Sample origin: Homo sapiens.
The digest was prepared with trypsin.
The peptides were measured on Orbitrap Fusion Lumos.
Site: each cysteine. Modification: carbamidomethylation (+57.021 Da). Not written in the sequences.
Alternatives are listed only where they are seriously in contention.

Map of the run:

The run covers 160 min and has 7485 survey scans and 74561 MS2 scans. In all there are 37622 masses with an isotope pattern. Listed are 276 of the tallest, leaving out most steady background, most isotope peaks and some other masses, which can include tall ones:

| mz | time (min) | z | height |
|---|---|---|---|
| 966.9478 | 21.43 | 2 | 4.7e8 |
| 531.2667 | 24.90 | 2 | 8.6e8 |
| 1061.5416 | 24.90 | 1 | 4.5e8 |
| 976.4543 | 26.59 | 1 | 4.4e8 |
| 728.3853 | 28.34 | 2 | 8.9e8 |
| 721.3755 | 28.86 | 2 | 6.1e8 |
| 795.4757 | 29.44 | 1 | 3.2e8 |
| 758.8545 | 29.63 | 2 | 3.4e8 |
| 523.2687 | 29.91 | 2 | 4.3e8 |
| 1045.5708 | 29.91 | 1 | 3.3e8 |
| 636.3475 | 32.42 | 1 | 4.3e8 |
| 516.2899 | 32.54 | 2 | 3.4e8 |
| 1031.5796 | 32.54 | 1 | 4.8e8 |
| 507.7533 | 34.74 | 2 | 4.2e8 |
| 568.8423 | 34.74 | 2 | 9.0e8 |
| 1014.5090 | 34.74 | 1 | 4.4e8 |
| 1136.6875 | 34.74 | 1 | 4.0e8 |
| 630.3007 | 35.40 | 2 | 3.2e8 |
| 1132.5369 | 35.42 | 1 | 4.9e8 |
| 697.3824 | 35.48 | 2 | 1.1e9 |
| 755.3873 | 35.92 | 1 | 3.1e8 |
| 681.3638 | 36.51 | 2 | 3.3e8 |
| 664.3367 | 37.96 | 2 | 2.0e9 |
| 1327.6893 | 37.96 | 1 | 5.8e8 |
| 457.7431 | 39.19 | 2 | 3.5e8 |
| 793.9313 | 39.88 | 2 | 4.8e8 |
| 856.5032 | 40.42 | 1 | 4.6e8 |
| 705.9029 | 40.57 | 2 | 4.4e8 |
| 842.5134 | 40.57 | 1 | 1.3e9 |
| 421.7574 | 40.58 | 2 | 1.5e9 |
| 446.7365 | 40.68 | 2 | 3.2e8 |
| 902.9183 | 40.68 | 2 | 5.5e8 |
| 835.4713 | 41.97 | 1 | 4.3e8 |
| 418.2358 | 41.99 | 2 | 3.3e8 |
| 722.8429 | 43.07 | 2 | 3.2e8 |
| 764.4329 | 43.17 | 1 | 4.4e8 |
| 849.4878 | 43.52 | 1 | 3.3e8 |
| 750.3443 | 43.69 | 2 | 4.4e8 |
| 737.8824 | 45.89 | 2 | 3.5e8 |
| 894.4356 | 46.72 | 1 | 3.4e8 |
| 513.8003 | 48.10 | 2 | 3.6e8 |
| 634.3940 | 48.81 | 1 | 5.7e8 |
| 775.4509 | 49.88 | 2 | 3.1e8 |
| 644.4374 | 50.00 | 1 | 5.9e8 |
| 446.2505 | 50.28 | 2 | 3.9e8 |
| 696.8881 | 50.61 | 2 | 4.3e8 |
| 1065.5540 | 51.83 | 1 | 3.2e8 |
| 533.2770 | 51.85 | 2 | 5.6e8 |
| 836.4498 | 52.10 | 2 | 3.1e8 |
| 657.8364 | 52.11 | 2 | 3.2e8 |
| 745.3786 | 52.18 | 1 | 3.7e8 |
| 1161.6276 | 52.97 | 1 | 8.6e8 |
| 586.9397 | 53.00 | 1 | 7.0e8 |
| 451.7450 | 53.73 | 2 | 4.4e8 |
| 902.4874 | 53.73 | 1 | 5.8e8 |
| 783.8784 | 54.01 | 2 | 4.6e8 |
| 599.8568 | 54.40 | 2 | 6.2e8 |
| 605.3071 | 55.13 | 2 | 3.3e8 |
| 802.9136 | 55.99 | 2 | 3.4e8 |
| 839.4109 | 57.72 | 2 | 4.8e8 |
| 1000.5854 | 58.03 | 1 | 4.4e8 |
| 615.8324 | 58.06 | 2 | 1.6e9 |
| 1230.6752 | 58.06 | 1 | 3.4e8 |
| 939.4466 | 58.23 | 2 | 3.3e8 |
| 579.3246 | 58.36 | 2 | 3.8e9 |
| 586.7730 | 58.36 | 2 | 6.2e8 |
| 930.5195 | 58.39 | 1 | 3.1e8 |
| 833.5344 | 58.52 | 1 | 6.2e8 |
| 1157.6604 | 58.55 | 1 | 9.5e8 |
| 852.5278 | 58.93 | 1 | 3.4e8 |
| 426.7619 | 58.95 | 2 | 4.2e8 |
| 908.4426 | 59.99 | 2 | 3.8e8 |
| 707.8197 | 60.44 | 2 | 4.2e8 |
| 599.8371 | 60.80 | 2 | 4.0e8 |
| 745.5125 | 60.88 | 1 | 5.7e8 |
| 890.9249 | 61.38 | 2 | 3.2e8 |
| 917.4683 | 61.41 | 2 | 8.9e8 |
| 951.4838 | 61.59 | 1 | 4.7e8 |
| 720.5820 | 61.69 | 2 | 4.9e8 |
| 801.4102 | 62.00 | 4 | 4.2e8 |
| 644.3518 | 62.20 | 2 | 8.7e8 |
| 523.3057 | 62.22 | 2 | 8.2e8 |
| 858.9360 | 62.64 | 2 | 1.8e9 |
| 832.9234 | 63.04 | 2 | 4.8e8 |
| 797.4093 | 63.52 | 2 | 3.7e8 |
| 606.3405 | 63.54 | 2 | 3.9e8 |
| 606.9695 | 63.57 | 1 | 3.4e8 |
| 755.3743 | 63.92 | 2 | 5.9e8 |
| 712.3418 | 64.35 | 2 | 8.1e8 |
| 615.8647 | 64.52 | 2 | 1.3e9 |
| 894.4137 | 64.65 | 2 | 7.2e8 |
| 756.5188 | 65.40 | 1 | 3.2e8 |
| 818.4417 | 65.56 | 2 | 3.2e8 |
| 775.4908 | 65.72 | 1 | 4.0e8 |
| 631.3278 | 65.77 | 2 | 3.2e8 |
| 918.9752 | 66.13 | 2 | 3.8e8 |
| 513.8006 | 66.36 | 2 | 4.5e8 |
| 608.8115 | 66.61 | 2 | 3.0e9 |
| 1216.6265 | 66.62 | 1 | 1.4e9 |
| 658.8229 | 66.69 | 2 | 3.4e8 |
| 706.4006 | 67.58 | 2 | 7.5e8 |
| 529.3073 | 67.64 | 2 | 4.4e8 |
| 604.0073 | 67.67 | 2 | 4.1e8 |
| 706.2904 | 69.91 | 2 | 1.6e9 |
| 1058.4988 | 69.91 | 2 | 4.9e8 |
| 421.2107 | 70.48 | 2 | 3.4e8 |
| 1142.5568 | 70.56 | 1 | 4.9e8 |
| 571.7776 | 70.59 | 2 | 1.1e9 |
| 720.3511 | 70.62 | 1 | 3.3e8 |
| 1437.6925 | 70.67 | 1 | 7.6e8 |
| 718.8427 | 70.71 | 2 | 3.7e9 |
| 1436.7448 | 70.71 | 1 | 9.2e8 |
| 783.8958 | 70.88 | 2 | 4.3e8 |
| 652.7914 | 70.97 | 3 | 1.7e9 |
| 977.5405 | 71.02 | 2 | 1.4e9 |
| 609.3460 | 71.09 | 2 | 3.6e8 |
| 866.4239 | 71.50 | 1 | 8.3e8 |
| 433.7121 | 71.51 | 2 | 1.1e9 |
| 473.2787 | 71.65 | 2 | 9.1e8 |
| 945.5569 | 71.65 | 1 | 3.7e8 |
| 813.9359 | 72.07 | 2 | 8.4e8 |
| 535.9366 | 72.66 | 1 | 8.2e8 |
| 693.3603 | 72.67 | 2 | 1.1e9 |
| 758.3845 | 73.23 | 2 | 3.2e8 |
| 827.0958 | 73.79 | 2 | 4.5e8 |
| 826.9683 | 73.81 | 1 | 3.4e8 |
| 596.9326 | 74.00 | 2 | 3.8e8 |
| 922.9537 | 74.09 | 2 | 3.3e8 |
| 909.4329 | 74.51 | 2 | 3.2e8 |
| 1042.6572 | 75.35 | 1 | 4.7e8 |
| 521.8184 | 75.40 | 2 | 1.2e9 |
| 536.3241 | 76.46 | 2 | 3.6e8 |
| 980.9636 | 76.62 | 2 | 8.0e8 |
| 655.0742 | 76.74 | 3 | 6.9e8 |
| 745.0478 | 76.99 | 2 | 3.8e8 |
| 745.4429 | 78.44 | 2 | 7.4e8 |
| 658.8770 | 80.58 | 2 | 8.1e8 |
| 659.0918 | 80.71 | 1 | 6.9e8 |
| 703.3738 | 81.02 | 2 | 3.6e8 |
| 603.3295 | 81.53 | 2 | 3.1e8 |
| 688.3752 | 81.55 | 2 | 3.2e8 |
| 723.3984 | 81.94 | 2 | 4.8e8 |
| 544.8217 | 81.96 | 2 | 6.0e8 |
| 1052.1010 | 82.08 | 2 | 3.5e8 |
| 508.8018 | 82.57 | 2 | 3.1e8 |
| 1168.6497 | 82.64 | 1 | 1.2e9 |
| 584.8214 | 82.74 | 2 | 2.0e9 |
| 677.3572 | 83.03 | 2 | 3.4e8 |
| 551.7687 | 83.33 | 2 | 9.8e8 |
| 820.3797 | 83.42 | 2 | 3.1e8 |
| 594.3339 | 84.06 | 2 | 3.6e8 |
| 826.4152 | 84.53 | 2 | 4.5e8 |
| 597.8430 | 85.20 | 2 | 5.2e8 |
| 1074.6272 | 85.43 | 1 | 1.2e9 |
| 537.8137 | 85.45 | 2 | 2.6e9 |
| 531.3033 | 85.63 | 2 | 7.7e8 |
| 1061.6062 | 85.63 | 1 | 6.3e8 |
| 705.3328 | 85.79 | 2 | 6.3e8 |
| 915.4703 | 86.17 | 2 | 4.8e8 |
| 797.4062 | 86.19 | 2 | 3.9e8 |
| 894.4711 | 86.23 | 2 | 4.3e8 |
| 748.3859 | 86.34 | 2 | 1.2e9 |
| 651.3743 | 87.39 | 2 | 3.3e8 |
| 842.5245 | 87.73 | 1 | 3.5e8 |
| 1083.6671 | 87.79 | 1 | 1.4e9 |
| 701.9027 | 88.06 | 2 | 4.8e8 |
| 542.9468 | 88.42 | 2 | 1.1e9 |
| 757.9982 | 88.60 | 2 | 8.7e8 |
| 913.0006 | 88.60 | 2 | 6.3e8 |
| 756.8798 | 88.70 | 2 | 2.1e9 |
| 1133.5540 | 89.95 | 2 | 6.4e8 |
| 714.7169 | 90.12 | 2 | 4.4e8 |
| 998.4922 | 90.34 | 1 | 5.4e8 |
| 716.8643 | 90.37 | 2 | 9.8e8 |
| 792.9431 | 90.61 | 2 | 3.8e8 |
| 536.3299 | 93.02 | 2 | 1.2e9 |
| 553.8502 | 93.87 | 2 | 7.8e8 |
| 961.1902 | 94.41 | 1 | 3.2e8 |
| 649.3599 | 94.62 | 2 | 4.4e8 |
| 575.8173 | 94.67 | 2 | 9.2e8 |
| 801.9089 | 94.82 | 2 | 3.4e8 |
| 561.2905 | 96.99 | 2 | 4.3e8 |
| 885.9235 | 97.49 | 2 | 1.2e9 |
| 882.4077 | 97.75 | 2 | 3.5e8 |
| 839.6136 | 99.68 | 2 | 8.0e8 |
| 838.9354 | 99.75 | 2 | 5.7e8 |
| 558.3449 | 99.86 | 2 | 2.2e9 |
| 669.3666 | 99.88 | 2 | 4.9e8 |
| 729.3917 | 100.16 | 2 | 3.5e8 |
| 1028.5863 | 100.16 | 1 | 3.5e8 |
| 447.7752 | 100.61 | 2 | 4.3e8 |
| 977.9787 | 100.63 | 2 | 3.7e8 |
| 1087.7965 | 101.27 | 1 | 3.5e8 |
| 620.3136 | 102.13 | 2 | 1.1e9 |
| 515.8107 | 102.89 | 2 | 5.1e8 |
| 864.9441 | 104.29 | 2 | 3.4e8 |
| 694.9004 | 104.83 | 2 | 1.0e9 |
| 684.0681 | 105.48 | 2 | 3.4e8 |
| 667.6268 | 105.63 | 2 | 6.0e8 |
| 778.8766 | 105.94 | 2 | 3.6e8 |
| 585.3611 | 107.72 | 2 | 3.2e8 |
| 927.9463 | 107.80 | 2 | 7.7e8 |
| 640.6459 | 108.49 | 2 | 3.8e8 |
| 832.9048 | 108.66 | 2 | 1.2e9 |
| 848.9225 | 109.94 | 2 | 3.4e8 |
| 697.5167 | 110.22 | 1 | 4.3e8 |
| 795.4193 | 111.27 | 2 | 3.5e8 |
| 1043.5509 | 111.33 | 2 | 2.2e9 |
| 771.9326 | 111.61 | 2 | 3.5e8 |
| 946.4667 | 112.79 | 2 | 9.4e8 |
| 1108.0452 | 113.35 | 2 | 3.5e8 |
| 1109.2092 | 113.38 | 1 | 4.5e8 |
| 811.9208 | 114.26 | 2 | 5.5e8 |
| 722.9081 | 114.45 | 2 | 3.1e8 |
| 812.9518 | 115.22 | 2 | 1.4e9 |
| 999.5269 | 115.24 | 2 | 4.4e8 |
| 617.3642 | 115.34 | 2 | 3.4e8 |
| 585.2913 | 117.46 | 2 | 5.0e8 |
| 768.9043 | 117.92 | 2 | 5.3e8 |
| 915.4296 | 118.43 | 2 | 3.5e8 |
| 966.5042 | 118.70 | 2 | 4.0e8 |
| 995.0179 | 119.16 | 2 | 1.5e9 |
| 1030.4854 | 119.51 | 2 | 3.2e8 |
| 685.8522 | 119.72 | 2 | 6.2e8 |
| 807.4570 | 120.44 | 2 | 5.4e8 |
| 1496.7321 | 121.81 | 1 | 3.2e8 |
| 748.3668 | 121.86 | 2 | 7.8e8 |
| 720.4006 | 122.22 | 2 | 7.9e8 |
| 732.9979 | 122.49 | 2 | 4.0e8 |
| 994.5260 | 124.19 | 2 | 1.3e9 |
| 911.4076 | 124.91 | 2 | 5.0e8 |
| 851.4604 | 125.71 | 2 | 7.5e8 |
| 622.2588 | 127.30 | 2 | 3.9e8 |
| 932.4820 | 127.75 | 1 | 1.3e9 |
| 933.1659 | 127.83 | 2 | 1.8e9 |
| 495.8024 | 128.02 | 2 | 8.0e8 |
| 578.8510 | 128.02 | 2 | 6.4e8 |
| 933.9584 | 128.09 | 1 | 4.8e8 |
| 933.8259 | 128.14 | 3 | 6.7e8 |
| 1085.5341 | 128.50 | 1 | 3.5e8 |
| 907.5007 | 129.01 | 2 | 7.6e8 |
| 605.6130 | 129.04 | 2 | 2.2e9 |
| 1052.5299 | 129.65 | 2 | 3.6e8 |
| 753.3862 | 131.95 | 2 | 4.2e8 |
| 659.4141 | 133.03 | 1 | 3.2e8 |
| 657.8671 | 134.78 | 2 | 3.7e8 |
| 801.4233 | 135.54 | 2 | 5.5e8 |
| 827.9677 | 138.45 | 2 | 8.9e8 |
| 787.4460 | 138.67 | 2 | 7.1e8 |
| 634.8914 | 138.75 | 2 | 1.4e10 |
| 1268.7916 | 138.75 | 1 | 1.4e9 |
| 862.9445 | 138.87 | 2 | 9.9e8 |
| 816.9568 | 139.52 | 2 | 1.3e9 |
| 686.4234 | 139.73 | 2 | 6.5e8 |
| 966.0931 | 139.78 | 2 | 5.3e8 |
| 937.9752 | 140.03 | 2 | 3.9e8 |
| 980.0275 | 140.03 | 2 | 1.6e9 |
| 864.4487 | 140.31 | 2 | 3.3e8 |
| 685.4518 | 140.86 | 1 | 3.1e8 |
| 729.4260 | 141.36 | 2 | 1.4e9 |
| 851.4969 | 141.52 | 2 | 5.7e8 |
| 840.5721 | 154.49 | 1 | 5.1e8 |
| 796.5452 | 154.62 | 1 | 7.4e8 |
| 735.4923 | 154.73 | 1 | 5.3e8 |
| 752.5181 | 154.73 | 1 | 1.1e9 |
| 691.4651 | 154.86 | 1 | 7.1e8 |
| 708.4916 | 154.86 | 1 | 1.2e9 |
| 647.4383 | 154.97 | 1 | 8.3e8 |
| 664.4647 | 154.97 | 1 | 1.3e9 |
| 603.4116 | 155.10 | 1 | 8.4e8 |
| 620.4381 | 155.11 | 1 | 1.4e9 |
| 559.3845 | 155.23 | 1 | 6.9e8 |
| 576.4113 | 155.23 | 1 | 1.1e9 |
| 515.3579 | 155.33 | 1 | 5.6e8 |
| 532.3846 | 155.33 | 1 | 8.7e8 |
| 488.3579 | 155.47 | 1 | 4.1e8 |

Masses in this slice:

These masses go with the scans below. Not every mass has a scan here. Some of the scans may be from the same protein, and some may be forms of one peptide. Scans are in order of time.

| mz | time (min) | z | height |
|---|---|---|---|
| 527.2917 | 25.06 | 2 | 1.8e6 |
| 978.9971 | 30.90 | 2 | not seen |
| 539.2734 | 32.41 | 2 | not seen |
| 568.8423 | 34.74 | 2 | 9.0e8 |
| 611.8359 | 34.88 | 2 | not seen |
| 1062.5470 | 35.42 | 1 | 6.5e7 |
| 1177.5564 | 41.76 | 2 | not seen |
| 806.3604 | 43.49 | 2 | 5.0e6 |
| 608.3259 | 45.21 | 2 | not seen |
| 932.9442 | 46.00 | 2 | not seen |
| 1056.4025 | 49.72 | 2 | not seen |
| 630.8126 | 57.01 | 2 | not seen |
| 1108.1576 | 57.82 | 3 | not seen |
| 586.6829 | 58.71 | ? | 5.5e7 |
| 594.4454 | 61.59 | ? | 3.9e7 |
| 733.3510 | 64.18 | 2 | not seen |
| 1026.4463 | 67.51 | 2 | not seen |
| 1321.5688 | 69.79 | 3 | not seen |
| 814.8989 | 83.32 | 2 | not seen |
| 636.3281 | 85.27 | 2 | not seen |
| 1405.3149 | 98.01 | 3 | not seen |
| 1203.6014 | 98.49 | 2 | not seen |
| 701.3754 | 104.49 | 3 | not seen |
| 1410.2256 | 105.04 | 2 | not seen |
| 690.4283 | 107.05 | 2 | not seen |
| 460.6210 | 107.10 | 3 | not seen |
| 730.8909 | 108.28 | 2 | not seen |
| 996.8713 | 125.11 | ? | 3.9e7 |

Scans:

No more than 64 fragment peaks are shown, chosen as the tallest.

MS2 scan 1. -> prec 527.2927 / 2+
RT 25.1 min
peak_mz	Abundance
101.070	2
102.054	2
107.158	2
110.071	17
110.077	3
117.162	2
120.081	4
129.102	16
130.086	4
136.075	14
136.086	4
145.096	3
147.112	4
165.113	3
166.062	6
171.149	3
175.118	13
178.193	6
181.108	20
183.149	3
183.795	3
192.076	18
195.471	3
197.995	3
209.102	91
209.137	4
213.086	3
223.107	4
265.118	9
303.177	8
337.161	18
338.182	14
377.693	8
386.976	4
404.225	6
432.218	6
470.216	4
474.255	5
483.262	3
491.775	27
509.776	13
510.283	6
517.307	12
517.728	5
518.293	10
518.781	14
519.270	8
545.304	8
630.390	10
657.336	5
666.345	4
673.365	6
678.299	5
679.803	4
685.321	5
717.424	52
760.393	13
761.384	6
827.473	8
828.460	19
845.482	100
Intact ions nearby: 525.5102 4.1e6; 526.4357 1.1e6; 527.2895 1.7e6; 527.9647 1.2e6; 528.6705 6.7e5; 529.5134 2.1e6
Sequences that fit:
1. AHQSILTQR (0.99)
Protein: B box and SPRY domain-containing protein (BSPRY, Q5W0U4)
Fragment assignments:
ion	m/z
Imm-Q	101.070
Imm-H	110.071
y1	175.118
a2	181.108
b2	209.102
y2	303.177
b3	337.161
y3	404.225
y8-17^2	483.262
y8^2	491.775
y4	517.307
prec-18^2	518.293
prec-17^2	518.781
b5-18	519.270
y5	630.390
y6	717.424
y7-18	827.473
y7-17	828.460
y7	845.482

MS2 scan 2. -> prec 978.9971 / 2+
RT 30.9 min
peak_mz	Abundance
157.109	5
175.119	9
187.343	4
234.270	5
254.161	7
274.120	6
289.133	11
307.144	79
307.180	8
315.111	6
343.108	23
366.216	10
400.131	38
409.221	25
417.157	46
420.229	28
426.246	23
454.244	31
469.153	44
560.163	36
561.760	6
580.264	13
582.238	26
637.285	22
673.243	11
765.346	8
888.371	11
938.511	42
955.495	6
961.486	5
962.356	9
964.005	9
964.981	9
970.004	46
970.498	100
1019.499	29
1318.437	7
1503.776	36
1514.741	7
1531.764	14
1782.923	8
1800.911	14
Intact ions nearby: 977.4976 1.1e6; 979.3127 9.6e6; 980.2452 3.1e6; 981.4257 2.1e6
Sequences that fit:
1. RPAEPGGPQEPGLASSPPGR (0.90)
Protein: ATP-binding cassette sub-family A member 2 (ABCA2, Q9BZC7)
Fragment assignments:
ion	m/z
y1-18	157.109
y1	175.119
b2	254.161
y4-17	409.221
y4	426.246
b4	454.244
y10	938.511
prec-18^2	970.004
prec-17^2	970.498
b10	1019.499
y16	1503.776
b16-17	1514.741
b16	1531.764
b19	1782.923
y19	1800.911

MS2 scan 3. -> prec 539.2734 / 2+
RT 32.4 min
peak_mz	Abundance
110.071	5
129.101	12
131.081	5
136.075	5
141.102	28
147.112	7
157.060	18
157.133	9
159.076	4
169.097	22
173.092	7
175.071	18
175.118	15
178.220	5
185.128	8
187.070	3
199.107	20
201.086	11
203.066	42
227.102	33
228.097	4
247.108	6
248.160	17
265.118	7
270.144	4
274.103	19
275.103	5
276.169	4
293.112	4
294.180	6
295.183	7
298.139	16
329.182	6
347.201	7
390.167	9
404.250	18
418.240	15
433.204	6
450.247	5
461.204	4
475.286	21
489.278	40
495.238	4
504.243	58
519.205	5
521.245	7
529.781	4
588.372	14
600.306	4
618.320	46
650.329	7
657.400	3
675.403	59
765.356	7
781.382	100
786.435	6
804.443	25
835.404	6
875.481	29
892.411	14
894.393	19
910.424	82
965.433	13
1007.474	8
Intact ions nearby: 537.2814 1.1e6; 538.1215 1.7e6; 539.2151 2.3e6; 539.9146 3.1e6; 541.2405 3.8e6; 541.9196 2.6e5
Sequences that fit:
1. SDAESLAGVTK (0.99)
Protein: Tyrosine-protein phosphatase non-receptor type 13 (PTPN13, Q12923)
Fragment assignments:
ion	m/z
y1-18	129.101
y1	147.112
a2	175.071
b2	203.066
y2	248.160
b3	274.103
SLAG internal	329.182
y4	404.250
y5	475.286
y6	588.372
y7	675.403
y8-18	786.435
y8	804.443
y9	875.481

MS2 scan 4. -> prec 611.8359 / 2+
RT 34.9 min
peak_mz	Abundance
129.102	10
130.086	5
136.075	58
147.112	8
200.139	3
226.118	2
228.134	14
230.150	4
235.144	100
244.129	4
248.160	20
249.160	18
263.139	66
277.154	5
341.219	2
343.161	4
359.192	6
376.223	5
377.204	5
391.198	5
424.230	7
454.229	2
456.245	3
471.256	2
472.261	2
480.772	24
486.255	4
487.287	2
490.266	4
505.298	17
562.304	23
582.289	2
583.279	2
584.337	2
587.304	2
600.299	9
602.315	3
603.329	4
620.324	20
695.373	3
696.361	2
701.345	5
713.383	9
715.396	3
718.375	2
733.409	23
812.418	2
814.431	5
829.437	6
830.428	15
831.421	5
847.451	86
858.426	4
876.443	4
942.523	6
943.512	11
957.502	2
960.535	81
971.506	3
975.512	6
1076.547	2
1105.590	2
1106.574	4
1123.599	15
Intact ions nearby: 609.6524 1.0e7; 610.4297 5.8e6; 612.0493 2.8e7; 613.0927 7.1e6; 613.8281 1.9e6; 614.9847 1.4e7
Sequences that fit:
1. VYINLDKETK (0.99)
Protein: NADH dehydrogenase [ubiquinone] iron-sulfur protein 6, mitochondrial (NDUFS6, O75380)
Fragment assignments:
ion	m/z
y1-18	129.102
y1-17	130.086
Imm-Y	136.075
y1	147.112
IN-28 internal	200.139
IN internal	228.134
y2-18	230.150
a2	235.144
DK internal	244.129
y2	248.160
YI-28 internal	249.160
b2	263.139
YI internal	277.154
INL internal	341.219
NLD internal	343.161
y3-18	359.192
b3	376.223
y3	377.204
YIN internal	391.198
y7^2	424.230
INLD internal	456.245
NLDK internal	471.256
y8^2	480.772
LDKE internal	486.255
y4-18	487.287
b4	490.266
y4	505.298
y9^2	562.304
y5-18	602.315
prec-17^2	603.329
y5	620.324
b6-17	701.345
y6-18	715.396
b6	718.375
y6	733.409
y7-17	830.428
y7	847.451
y8-18	942.523
y8-17	943.512
b8-18	957.502
y8	960.535
b8	975.512
y9-18	1105.590
y9-17	1106.574
y9	1123.599

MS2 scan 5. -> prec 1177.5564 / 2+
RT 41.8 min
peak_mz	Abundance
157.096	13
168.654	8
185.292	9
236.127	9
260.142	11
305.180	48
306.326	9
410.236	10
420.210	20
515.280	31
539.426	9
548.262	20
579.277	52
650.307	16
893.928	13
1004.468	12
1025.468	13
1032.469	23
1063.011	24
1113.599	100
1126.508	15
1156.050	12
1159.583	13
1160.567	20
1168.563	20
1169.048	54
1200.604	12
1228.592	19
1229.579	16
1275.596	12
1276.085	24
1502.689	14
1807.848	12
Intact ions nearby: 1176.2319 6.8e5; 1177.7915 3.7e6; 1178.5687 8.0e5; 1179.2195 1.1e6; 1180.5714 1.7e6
Sequences that fit:
1. TEMKQEREPVGTCFLQDGTK (0.90)
Protein: Integrin alpha-V (ITGAV, P06756)
Fragment assignments:
ion	m/z
y3	305.180
y4	420.210
y5	548.262
b17^2	1025.468
b8	1032.469
y10	1126.508
prec-18^2	1168.563
prec-17^2	1169.048
a10	1200.604
b10	1228.592

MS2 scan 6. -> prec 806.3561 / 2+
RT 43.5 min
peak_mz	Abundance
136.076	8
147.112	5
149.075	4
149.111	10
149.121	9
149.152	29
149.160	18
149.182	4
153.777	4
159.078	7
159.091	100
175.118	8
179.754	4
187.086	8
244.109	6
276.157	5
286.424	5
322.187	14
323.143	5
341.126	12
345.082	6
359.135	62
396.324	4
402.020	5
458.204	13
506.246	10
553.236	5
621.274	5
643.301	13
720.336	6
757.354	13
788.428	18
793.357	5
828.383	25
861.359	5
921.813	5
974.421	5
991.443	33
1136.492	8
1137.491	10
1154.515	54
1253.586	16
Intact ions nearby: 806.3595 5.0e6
Sequences that fit:
1. DGWVYYANHTEEK (0.99)
Protein: WW domain-containing oxidoreductase (WWOX, Q9NZC7)
Fragment assignments:
ion	m/z
Imm-Y	136.076
y1	147.112
Imm-W	159.091
GW internal	244.109
y2	276.157
b3-18	341.126
b3	359.135
b4	458.204
y4	506.246
b5	621.274
y5	643.301
y11^2	720.336
y6	757.354
y7	828.383
y8-17	974.421
y8	991.443
y9-18	1136.492
y9-17	1137.491
y9	1154.515
y10	1253.586

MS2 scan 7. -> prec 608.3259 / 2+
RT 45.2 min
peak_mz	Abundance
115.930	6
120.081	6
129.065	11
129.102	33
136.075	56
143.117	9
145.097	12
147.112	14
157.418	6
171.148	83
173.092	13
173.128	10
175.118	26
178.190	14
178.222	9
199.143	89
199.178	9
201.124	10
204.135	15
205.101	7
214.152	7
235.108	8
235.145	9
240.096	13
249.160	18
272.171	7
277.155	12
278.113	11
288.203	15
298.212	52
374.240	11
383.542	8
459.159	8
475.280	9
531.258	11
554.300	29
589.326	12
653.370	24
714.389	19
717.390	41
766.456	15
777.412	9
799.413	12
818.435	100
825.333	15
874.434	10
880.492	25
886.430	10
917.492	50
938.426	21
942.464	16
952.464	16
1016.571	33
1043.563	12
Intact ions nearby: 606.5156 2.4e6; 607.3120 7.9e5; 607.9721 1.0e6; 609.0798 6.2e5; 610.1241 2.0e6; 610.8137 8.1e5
Sequences that fit:
1. TAYNLVHELR (0.99)
Protein: Trafficking protein particle complex subunit 11 (TRAPPC11, Q7Z392)
Fragment assignments:
ion	m/z
Imm-Y	136.075
a2	145.097
b2	173.092
y1	175.118
y2	288.203
y4	554.300
y5	653.370
y6	766.456
b7	799.413
y7	880.492
y8	1043.563
Looks chimeric with: VVVVTGANTGIGK, 2+, precursor 607.86. Ions: y1 147.112, b2 199.143, y2 204.135, b3 298.212, y4 374.240, y6 589.326, y8 717.390, y9 818.435, y11 1016.571

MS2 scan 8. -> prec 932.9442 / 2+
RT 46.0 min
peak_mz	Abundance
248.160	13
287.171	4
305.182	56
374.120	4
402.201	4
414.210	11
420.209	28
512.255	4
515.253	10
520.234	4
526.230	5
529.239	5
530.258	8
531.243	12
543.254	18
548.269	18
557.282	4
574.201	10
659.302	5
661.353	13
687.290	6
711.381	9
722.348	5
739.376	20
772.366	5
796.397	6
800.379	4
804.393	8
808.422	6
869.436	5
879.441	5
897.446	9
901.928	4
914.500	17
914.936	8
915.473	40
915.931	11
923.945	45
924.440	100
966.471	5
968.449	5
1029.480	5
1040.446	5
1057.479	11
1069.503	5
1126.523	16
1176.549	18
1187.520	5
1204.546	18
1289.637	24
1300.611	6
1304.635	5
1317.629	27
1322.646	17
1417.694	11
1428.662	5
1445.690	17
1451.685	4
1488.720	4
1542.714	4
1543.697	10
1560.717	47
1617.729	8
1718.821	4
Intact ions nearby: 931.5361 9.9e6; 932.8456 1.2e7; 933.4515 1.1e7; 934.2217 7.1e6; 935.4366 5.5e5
Against scan 5, the neutral mass is about 489.22 Da lighter. Shared peaks include scan 5's y3, y4, y5 and y10. Shifted by that mass: scan 5's b8 to 543.254 (b4 here), b10 to 739.376 (b6 here).
Sequences that fit:
1. QEREPVGTCFLQDGTK (0.99)
Protein: Integrin alpha-V (ITGAV, P06756)
Fragment assignments:
ion	m/z
y2	248.160
y3-18	287.171
y3	305.182
y4-18	402.201
b3	414.210
y4	420.209
b9-18^2	520.234
b4-17	526.230
b9^2	529.239
y5-18	530.258
y5-17	531.243
b4	543.254
y5	548.269
y6	661.353
a6	711.381
b6-17	722.348
b6	739.376
b7	796.397
y14^2	804.393
y7	808.422
b8-18	879.441
b8	897.446
prec-18^2	923.945
prec-17^2	924.440
y8	968.449
a9	1029.480
b9-17	1040.446
b9	1057.479
y9	1069.503
y10	1126.523
a10	1176.549
b10-17	1187.520
b10	1204.546
a11	1289.637
b11-17	1300.611
y12-18	1304.635
b11	1317.629
y12	1322.646
a12	1417.694
b12-17	1428.662
b12	1445.690
y13	1451.685
b13-18	1542.714
b13-17	1543.697
b13	1560.717
b14	1617.729
y15-18	1718.821

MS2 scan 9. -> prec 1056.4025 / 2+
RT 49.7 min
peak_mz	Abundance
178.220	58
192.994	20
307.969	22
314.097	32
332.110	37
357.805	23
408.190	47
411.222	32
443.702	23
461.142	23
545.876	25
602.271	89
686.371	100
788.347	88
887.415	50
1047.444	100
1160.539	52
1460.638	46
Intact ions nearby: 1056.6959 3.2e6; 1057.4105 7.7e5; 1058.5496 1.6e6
Sequences that fit:
1. DSECCGDQLCVWGHCTK (0.99)
Protein: Dickkopf-related protein 3 (DKK3, Q9UBP4)
Fragment assignments:
ion	m/z
b3-18	314.097
b3	332.110
y3	408.190
CGDQ internal	461.142
y5	602.271
y6	788.347
y7	887.415
y8	1047.444
y9	1160.539
y12	1460.638

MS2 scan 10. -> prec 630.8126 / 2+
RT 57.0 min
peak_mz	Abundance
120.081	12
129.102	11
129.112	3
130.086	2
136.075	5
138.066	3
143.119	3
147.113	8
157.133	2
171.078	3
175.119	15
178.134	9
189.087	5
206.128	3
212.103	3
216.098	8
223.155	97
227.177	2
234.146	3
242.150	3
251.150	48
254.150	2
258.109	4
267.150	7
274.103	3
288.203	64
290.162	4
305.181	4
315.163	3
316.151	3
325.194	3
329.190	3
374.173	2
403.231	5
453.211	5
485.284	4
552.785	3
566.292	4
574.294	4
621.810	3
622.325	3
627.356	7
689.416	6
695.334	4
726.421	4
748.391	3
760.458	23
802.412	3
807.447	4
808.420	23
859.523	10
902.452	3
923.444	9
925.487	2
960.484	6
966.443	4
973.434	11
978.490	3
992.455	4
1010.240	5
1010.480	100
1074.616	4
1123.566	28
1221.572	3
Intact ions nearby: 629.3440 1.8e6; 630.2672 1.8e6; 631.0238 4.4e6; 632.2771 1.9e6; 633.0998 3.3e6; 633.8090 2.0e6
Sequences that fit:
1. HISDLYEDLR (0.99)
Protein: Plectin (PLEC, Q15149)
Fragment assignments:
ion	m/z
Imm-R	129.112
Imm-Y	136.075
y1	175.119
a2	223.155
b2	251.150
y2	288.203
ISD internal	316.151
y3	403.231
b4	453.211
b5	566.292
prec-18^2	621.810
y5	695.334
y6	808.420
y7	923.444
b8	973.434
y8-18	992.455
y8	1010.480
y9	1123.566

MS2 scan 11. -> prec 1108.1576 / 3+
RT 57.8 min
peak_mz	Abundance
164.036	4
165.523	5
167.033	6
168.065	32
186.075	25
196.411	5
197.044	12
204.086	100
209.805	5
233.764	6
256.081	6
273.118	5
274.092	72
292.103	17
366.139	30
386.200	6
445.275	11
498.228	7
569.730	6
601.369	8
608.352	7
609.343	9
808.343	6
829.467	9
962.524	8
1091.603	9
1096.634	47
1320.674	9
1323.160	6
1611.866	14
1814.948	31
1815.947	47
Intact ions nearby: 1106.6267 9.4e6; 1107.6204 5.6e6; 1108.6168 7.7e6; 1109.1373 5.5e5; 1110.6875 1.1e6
Sequences that fit:
1. AN[Glycan:HexNAc3Hex5NeuAc1]TTQPGIVEGGQVLK (0.90)
Protein: Integrin alpha-V (ITGAV, P06756)
Fragment assignments:
ion	m/z
oxonium HexNAc-2H2O	168.065
oxonium HexNAc-H2O	186.075
oxonium HexNAc	204.086
oxonium NeuAc-H2O	274.092
oxonium NeuAc	292.103
oxonium HexHexNAc	366.139
b5-18	498.228
y6	601.369
y8	829.467
y11	1096.634
Y0	1611.866
Y1	1814.948
Y1+i	1815.947

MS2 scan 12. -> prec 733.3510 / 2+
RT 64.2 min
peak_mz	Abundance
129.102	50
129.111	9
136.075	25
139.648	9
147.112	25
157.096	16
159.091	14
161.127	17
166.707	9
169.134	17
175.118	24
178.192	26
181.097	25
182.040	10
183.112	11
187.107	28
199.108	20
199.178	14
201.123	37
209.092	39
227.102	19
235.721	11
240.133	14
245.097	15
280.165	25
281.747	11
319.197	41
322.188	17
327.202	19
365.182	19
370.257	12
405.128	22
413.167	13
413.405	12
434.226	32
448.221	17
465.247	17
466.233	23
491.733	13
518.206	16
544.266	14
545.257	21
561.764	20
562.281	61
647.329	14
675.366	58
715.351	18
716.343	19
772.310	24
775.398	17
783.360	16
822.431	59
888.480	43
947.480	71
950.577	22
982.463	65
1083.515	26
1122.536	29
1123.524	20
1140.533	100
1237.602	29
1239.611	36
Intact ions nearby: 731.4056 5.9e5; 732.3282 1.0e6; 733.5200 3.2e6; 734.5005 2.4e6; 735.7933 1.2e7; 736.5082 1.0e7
Sequences that fit: none found

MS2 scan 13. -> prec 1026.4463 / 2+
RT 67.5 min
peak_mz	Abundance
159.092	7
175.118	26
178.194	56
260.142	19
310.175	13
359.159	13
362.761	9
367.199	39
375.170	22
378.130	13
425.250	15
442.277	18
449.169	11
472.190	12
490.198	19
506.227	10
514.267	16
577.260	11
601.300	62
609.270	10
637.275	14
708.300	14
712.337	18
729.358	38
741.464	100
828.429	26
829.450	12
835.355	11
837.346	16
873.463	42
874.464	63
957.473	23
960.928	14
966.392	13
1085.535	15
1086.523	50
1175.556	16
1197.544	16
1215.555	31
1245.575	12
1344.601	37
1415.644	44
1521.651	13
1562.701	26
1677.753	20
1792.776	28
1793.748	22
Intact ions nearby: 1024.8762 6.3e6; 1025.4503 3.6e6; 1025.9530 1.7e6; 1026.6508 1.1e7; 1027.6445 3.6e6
Sequences that fit:
1. MKDDFAEEEEVQSFGYK (0.99)
Protein: Collectin-12 (COLEC12, Q5KU26)
Fragment assignments:
ion	m/z
b2	260.142
y2	310.175
KDD internal	359.159
y3	367.199
b3	375.170
DDF internal	378.130
DDFA internal	449.169
b4-18	472.190
b4	490.198
KDDF internal	506.227
y4	514.267
y5	601.300
a5	609.270
b5	637.275
b6	708.300
y6-17	712.337
y6	729.358
y7	828.429
b7	837.346
y8	957.473
y16^2	960.928
b8	966.392
y9	1086.523
y10-18	1197.544
y10	1215.555
y11	1344.601
y12	1415.644
y13	1562.701
y14	1677.753
y15	1792.776

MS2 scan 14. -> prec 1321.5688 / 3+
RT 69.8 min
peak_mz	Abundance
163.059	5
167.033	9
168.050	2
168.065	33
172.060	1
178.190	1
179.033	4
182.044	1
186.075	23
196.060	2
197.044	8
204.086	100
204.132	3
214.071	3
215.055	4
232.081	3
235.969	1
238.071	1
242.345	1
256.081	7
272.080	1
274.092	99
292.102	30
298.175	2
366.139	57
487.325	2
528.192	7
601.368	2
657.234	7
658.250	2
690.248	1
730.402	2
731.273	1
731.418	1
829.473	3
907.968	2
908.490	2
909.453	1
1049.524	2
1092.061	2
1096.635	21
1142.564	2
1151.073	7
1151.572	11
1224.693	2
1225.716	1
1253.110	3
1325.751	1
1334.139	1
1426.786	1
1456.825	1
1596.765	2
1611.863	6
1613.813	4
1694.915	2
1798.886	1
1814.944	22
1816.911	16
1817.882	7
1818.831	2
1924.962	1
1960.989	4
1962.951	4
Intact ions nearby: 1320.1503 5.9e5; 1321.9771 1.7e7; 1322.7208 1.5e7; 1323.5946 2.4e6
Sequences that fit:
1. AN[Glycan:HexNAc4Hex5Fuc1NeuAc2]TTQPGIVEGGQVLK (0.90)
Protein: Integrin alpha-V (ITGAV, P06756)
Fragment assignments:
ion	m/z
oxonium HexNAc-2H2O	168.065
oxonium HexNAc-H2O	186.075
oxonium HexNAc	204.086
oxonium NeuAc-H2O	274.092
oxonium NeuAc	292.102
oxonium HexHexNAc	366.139
y4	487.325
oxonium Hex2HexNAc	528.192
y6	601.368
oxonium HexHexNAcNeuAc	657.234
y7	730.402
y8	829.473
Y1^2	907.968
y11	1096.635
y12	1224.693
y13	1325.751
y14	1426.786
Y0	1611.863
Y1	1814.944
Y1+Fuc	1960.989

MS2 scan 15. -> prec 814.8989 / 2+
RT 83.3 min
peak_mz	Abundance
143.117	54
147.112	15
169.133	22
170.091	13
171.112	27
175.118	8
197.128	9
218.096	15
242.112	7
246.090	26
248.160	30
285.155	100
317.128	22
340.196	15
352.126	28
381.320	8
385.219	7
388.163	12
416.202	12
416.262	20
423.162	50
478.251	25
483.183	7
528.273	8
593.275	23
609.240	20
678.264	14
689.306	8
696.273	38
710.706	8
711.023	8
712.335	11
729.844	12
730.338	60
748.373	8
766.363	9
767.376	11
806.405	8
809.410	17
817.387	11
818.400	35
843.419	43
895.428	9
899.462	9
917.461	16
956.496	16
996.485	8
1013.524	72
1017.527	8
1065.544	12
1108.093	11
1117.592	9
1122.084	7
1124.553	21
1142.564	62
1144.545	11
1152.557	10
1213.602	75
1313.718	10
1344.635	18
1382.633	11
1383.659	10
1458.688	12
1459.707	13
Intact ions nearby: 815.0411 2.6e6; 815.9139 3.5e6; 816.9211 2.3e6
Sequences that fit:
1. AVNMAEGIIHDTETK (0.99)
Protein: Stress-70 protein, mitochondrial (HSPA9, P38646)
Fragment assignments:
ion	m/z
a2	143.117
y1	147.112
b2	171.112
NM-28 internal	218.096
NM internal	246.090
y2	248.160
b3	285.155
NMA internal	317.128
y4	478.251
HDTE internal	483.183
y5	593.275
y13^2	729.844
y6	730.338
y7	843.419
b9	899.462
y8	956.496
y9	1013.524
y10-18	1124.553
y10	1142.564
y11	1213.602
y12	1344.635
y13	1458.688

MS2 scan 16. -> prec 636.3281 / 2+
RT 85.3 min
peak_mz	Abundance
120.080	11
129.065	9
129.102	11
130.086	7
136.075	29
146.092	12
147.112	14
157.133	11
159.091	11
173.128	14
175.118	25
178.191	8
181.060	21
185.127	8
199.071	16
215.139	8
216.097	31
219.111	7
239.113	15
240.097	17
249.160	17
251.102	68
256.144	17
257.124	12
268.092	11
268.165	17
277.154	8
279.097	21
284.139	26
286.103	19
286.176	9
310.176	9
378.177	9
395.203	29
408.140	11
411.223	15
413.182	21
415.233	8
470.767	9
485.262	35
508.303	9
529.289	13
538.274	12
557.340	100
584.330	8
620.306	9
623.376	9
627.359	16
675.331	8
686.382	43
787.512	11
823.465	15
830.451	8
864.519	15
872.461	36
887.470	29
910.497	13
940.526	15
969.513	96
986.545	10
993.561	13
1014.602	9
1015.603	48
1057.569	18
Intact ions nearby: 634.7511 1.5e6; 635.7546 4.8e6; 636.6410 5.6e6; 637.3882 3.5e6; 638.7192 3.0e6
Sequences that fit:
1. DYELQLVTYK (0.99)
Protein: Plectin (PLEC, Q15149)
Fragment assignments:
ion	m/z
y1-18	129.102
y1-17	130.086
Imm-Y	136.075
y1	147.112
a2	251.102
b2	279.097
y2	310.176
b3	408.140
y3	411.223
y5	623.376
y7	864.519
y8	993.561

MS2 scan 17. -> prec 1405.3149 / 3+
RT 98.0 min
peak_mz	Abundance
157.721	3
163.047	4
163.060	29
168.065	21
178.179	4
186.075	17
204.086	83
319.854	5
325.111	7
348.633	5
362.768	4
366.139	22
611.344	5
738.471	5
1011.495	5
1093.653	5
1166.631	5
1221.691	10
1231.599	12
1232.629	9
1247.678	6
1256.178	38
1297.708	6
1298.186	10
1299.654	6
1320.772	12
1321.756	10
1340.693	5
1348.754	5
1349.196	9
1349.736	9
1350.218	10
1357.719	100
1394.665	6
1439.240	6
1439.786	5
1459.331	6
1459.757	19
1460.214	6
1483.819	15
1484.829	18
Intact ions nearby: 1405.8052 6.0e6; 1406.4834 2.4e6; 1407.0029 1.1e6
Sequences that fit: unassigned

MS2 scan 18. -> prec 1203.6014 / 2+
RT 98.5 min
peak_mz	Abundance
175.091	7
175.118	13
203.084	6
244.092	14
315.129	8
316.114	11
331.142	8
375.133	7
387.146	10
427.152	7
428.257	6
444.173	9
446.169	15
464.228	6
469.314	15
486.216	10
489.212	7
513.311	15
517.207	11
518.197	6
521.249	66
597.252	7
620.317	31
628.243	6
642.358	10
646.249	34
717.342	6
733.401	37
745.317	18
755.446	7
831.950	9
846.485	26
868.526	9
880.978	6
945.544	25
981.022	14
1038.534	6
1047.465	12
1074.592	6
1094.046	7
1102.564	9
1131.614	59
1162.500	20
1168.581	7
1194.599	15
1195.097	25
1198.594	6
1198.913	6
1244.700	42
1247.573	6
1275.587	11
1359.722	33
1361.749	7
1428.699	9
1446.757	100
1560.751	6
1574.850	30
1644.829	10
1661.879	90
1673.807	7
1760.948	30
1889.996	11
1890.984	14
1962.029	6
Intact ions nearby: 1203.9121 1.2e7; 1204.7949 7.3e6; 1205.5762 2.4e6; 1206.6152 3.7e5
Sequences that fit:
1. AMQDAEVSKSDIGEVILVGGMTR (0.99)
Protein: Stress-70 protein, mitochondrial (HSPA9, P38646)
Fragment assignments:
ion	m/z
a2	175.091
y1	175.118
b2	203.084
QD internal	244.092
QDA internal	315.129
DAE internal	316.114
b3	331.142
MQD internal	375.133
QDAE internal	444.173
b4	446.169
y4	464.228
a5	489.212
b5	517.207
y5	521.249
y6	620.317
b6-18	628.243
b6	646.249
y7	733.401
b7	745.317
y8	846.485
y17^2	880.978
y9	945.544
y19^2	981.022
y20^2	1038.534
b10	1047.465
y10	1074.592
y21-17^2	1094.046
y21^2	1102.564
y11	1131.614
b11	1162.500
prec-18^2	1194.599
prec-17^2	1195.097
y12	1244.700
b12	1275.587
y13	1359.722
y14	1446.757
y15	1574.850
y16	1661.879
b16	1673.807
y17	1760.948
y18	1889.996
y18+i	1890.984

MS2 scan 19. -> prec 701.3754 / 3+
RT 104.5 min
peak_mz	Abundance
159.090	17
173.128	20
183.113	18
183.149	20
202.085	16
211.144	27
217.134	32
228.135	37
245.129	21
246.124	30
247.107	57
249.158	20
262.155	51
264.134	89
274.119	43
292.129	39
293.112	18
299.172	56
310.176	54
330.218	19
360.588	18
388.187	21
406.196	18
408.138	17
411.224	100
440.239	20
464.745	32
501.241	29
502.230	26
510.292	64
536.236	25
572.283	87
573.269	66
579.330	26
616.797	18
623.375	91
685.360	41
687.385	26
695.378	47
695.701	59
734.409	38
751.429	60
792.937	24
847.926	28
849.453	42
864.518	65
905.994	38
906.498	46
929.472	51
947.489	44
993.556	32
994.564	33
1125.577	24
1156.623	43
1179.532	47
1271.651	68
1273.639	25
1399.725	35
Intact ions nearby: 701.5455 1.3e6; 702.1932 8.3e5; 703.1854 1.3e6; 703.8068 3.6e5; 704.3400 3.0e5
Relative to scan 16, the neutral mass is about 830.46 Da heavier. Recurring here: that scan's y2, y3, y5, y7 and y8.
Sequences that fit:
1. QYINAIKDYELQLVTYK (0.99)
Protein: Plectin (PLEC, Q15149)
Fragment assignments:
ion	m/z
IN internal	228.135
a2	264.134
b2-18	274.119
b2	292.129
YE internal	293.112
INA internal	299.172
y2	310.176
b3-17	388.187
YEL internal	406.196
DYE internal	408.138
y3	411.224
b8-18^2	464.745
b4-18	501.241
b4-17	502.230
y4	510.292
KDYE internal	536.236
b5-18	572.283
b5-17	573.269
y5	623.375
b6-18	685.360
prec-18^3	695.378
prec-17^3	695.701
y6-17	734.409
y6	751.429
y14^2	849.453
y7	864.518
y15^2	905.994
y15^2+i	906.498
b8-17	929.472
y8	993.556
y8+i	994.564
y9	1156.623
y10	1271.651

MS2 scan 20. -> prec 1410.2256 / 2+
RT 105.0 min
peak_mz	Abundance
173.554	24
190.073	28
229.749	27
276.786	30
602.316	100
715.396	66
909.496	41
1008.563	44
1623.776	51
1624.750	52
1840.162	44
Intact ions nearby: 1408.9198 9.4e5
Sequences that fit:
1. KHVASCLLVSDTSTELSYILPSEAAK (0.60)
Protein: ATP-binding cassette sub-family A member 2 (ABCA2, Q9BZC7), if the peptide is right
Fragment assignments:
ion	m/z
y6	602.316
y7	715.396
b8	909.496
b9	1008.563

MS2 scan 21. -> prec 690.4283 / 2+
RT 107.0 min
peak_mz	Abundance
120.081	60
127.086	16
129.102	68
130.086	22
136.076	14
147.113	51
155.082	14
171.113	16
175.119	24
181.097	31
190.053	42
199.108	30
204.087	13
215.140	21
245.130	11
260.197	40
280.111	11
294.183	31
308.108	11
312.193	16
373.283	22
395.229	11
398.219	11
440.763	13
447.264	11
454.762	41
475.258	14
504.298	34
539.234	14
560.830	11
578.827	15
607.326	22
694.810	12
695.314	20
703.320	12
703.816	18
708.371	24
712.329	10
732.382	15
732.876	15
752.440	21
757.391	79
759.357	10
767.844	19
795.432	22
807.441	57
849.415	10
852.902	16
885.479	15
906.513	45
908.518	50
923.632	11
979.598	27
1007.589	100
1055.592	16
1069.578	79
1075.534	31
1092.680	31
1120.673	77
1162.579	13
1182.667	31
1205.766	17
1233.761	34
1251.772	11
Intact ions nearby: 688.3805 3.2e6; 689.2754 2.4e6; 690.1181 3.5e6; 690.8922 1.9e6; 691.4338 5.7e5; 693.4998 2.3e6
Sequences that fit:
1. NWRPQLLVLLK (0.99)
Protein: Solute carrier family 12 member 4 (SLC12A4, Q9UP95) (or a close relative)
Fragment assignments:
ion	m/z
y1-18	129.102
y1-17	130.086
y1	147.113
y2	260.197
y3	373.283
b6^2	398.219
b7^2	454.762
b8^2	504.298
b9^2	560.830
b6	795.432
b7	908.518
y8	923.632
b8	1007.589
a9	1092.680
b9	1120.673
a10	1205.766
b10	1233.761

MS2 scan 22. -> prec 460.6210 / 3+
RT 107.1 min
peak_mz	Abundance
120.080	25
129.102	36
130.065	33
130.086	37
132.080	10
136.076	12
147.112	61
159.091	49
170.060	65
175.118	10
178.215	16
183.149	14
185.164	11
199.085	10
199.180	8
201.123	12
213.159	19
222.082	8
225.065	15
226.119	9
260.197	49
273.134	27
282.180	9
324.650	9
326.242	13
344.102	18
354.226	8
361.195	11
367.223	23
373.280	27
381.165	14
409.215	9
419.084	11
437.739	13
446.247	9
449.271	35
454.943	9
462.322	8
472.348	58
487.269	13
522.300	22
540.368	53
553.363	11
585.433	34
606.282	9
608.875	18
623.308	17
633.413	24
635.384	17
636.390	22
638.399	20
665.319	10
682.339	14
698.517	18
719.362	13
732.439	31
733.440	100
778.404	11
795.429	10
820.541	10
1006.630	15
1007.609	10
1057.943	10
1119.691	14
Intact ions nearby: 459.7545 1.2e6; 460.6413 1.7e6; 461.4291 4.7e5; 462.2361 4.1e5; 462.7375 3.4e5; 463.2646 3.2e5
The same neutral mass as scan 21, at another charge and at about the same time. Recurring here: that scan's b6, y1, y2 and y3.
Sequences that fit:
1. NWRPQLLVLLK (0.99)
Protein: Solute carrier family 12 member 4 (SLC12A4, Q9UP95) (or a close relative)
Fragment assignments:
ion	m/z
y1-18	129.102
y1-17	130.086
y1	147.112
Imm-W	159.091
y2	260.197
a2	273.134
LLV internal	326.242
y3	373.280
b7-17^2	446.247
prec-17^3	454.943
y8^2	462.322
y4	472.348
y9^2	540.368
y5	585.433
y10^2	633.413
b5-17	665.319
b5	682.339
y6	698.517
b6-17	778.404
b6	795.429

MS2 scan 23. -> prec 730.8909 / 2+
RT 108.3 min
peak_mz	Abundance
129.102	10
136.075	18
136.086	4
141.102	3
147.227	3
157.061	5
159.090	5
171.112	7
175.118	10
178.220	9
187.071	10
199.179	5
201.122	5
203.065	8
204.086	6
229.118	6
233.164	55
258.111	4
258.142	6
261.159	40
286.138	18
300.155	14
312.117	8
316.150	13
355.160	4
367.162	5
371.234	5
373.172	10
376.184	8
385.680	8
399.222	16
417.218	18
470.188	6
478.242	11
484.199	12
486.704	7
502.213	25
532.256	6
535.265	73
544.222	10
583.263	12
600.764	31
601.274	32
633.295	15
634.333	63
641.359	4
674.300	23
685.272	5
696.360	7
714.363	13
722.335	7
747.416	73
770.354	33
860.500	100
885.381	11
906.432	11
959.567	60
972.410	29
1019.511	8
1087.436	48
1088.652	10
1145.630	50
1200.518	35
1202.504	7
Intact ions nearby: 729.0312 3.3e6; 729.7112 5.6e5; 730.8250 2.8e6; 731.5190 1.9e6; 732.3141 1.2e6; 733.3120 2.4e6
Sequences that fit:
1. SDIGEVILVGGMTR[Methyl] (0.40)
Protein: Stress-70 protein, mitochondrial (HSPA9, P38646), if the peptide is right
Fragment assignments:
ion	m/z
IG internal	171.112
GE internal	187.071
DI-28 internal	201.122
b2	203.065
DI internal	229.118
DIG internal	286.138
IGE internal	300.155
b3	316.150
b4-18	355.160
b4	373.172
IGEV internal	399.222
y4	478.242
b5-18	484.199
b5	502.213
y5	535.265
y6	634.333
b7-18	696.360
b7	714.363
y7	747.416
y8	860.500
y9	959.567
y11	1145.630

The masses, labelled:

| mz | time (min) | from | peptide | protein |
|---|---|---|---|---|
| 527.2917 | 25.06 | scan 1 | AHQSILTQR | BSPRY |
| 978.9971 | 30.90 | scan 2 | RPAEPGGPQEPGLASSPPGR | ABCA2 |
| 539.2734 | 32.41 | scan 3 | SDAESLAGVTK | PTPN13 |
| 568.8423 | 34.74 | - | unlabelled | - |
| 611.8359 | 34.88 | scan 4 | VYINLDKETK | NDUFS6 |
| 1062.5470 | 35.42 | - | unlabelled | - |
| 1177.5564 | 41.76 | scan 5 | TEMKQEREPVGTCFLQDGTK | ITGAV |
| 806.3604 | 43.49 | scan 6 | DGWVYYANHTEEK | WWOX |
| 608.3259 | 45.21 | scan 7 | TAYNLVHELR | TRAPPC11 |
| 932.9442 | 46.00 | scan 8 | QEREPVGTCFLQDGTK | ITGAV |
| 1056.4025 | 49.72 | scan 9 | DSECCGDQLCVWGHCTK | DKK3 |
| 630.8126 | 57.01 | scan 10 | HISDLYEDLR | PLEC |
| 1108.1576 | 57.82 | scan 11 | AN[Glycan:HexNAc3Hex5NeuAc1]TTQPGIVEGGQVLK | ITGAV |
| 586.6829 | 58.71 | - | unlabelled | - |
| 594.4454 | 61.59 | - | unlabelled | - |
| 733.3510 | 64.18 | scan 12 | unlabelled | - |
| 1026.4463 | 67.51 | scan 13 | MKDDFAEEEEVQSFGYK | COLEC12 |
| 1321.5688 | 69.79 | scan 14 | AN[Glycan:HexNAc4Hex5Fuc1NeuAc2]TTQPGIVEGGQVLK | ITGAV |
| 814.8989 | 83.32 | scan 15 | AVNMAEGIIHDTETK | HSPA9 |
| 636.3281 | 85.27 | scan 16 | DYELQLVTYK | PLEC |
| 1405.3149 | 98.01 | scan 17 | unlabelled | - |
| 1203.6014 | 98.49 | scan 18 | AMQDAEVSKSDIGEVILVGGMTR | HSPA9 |
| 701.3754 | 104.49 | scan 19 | QYINAIKDYELQLVTYK | PLEC |
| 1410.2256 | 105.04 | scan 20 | KHVASCLLVSDTSTELSYILPSEAAK (uncertain) | ABCA2, if the peptide is right |
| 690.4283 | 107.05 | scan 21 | NWRPQLLVLLK | SLC12A4 (or a close relative) |
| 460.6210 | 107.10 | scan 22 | NWRPQLLVLLK | SLC12A4 (or a close relative) |
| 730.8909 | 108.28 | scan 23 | SDIGEVILVGGMTR[Methyl] (only a guess) | HSPA9, if the peptide is right |
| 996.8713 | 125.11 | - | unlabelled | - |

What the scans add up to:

- Scans 5, 8, 11 and 14: 3 peptides of Integrin alpha-V (ITGAV, P06756). These scans cover residues 73-88 and 146-165 of its 1048 residues.
- Scans 10, 16 and 19: 3 peptides of Plectin (PLEC, Q15149). These scans cover residues 199-208 and 1411-1427 of its 4684 residues.
- Scans 15 and 18: 2 peptides of Stress-70 protein, mitochondrial (HSPA9, P38646). These scans cover residues 369-391 and 581-595 of its 679 residues. Scan 23 may belong here too.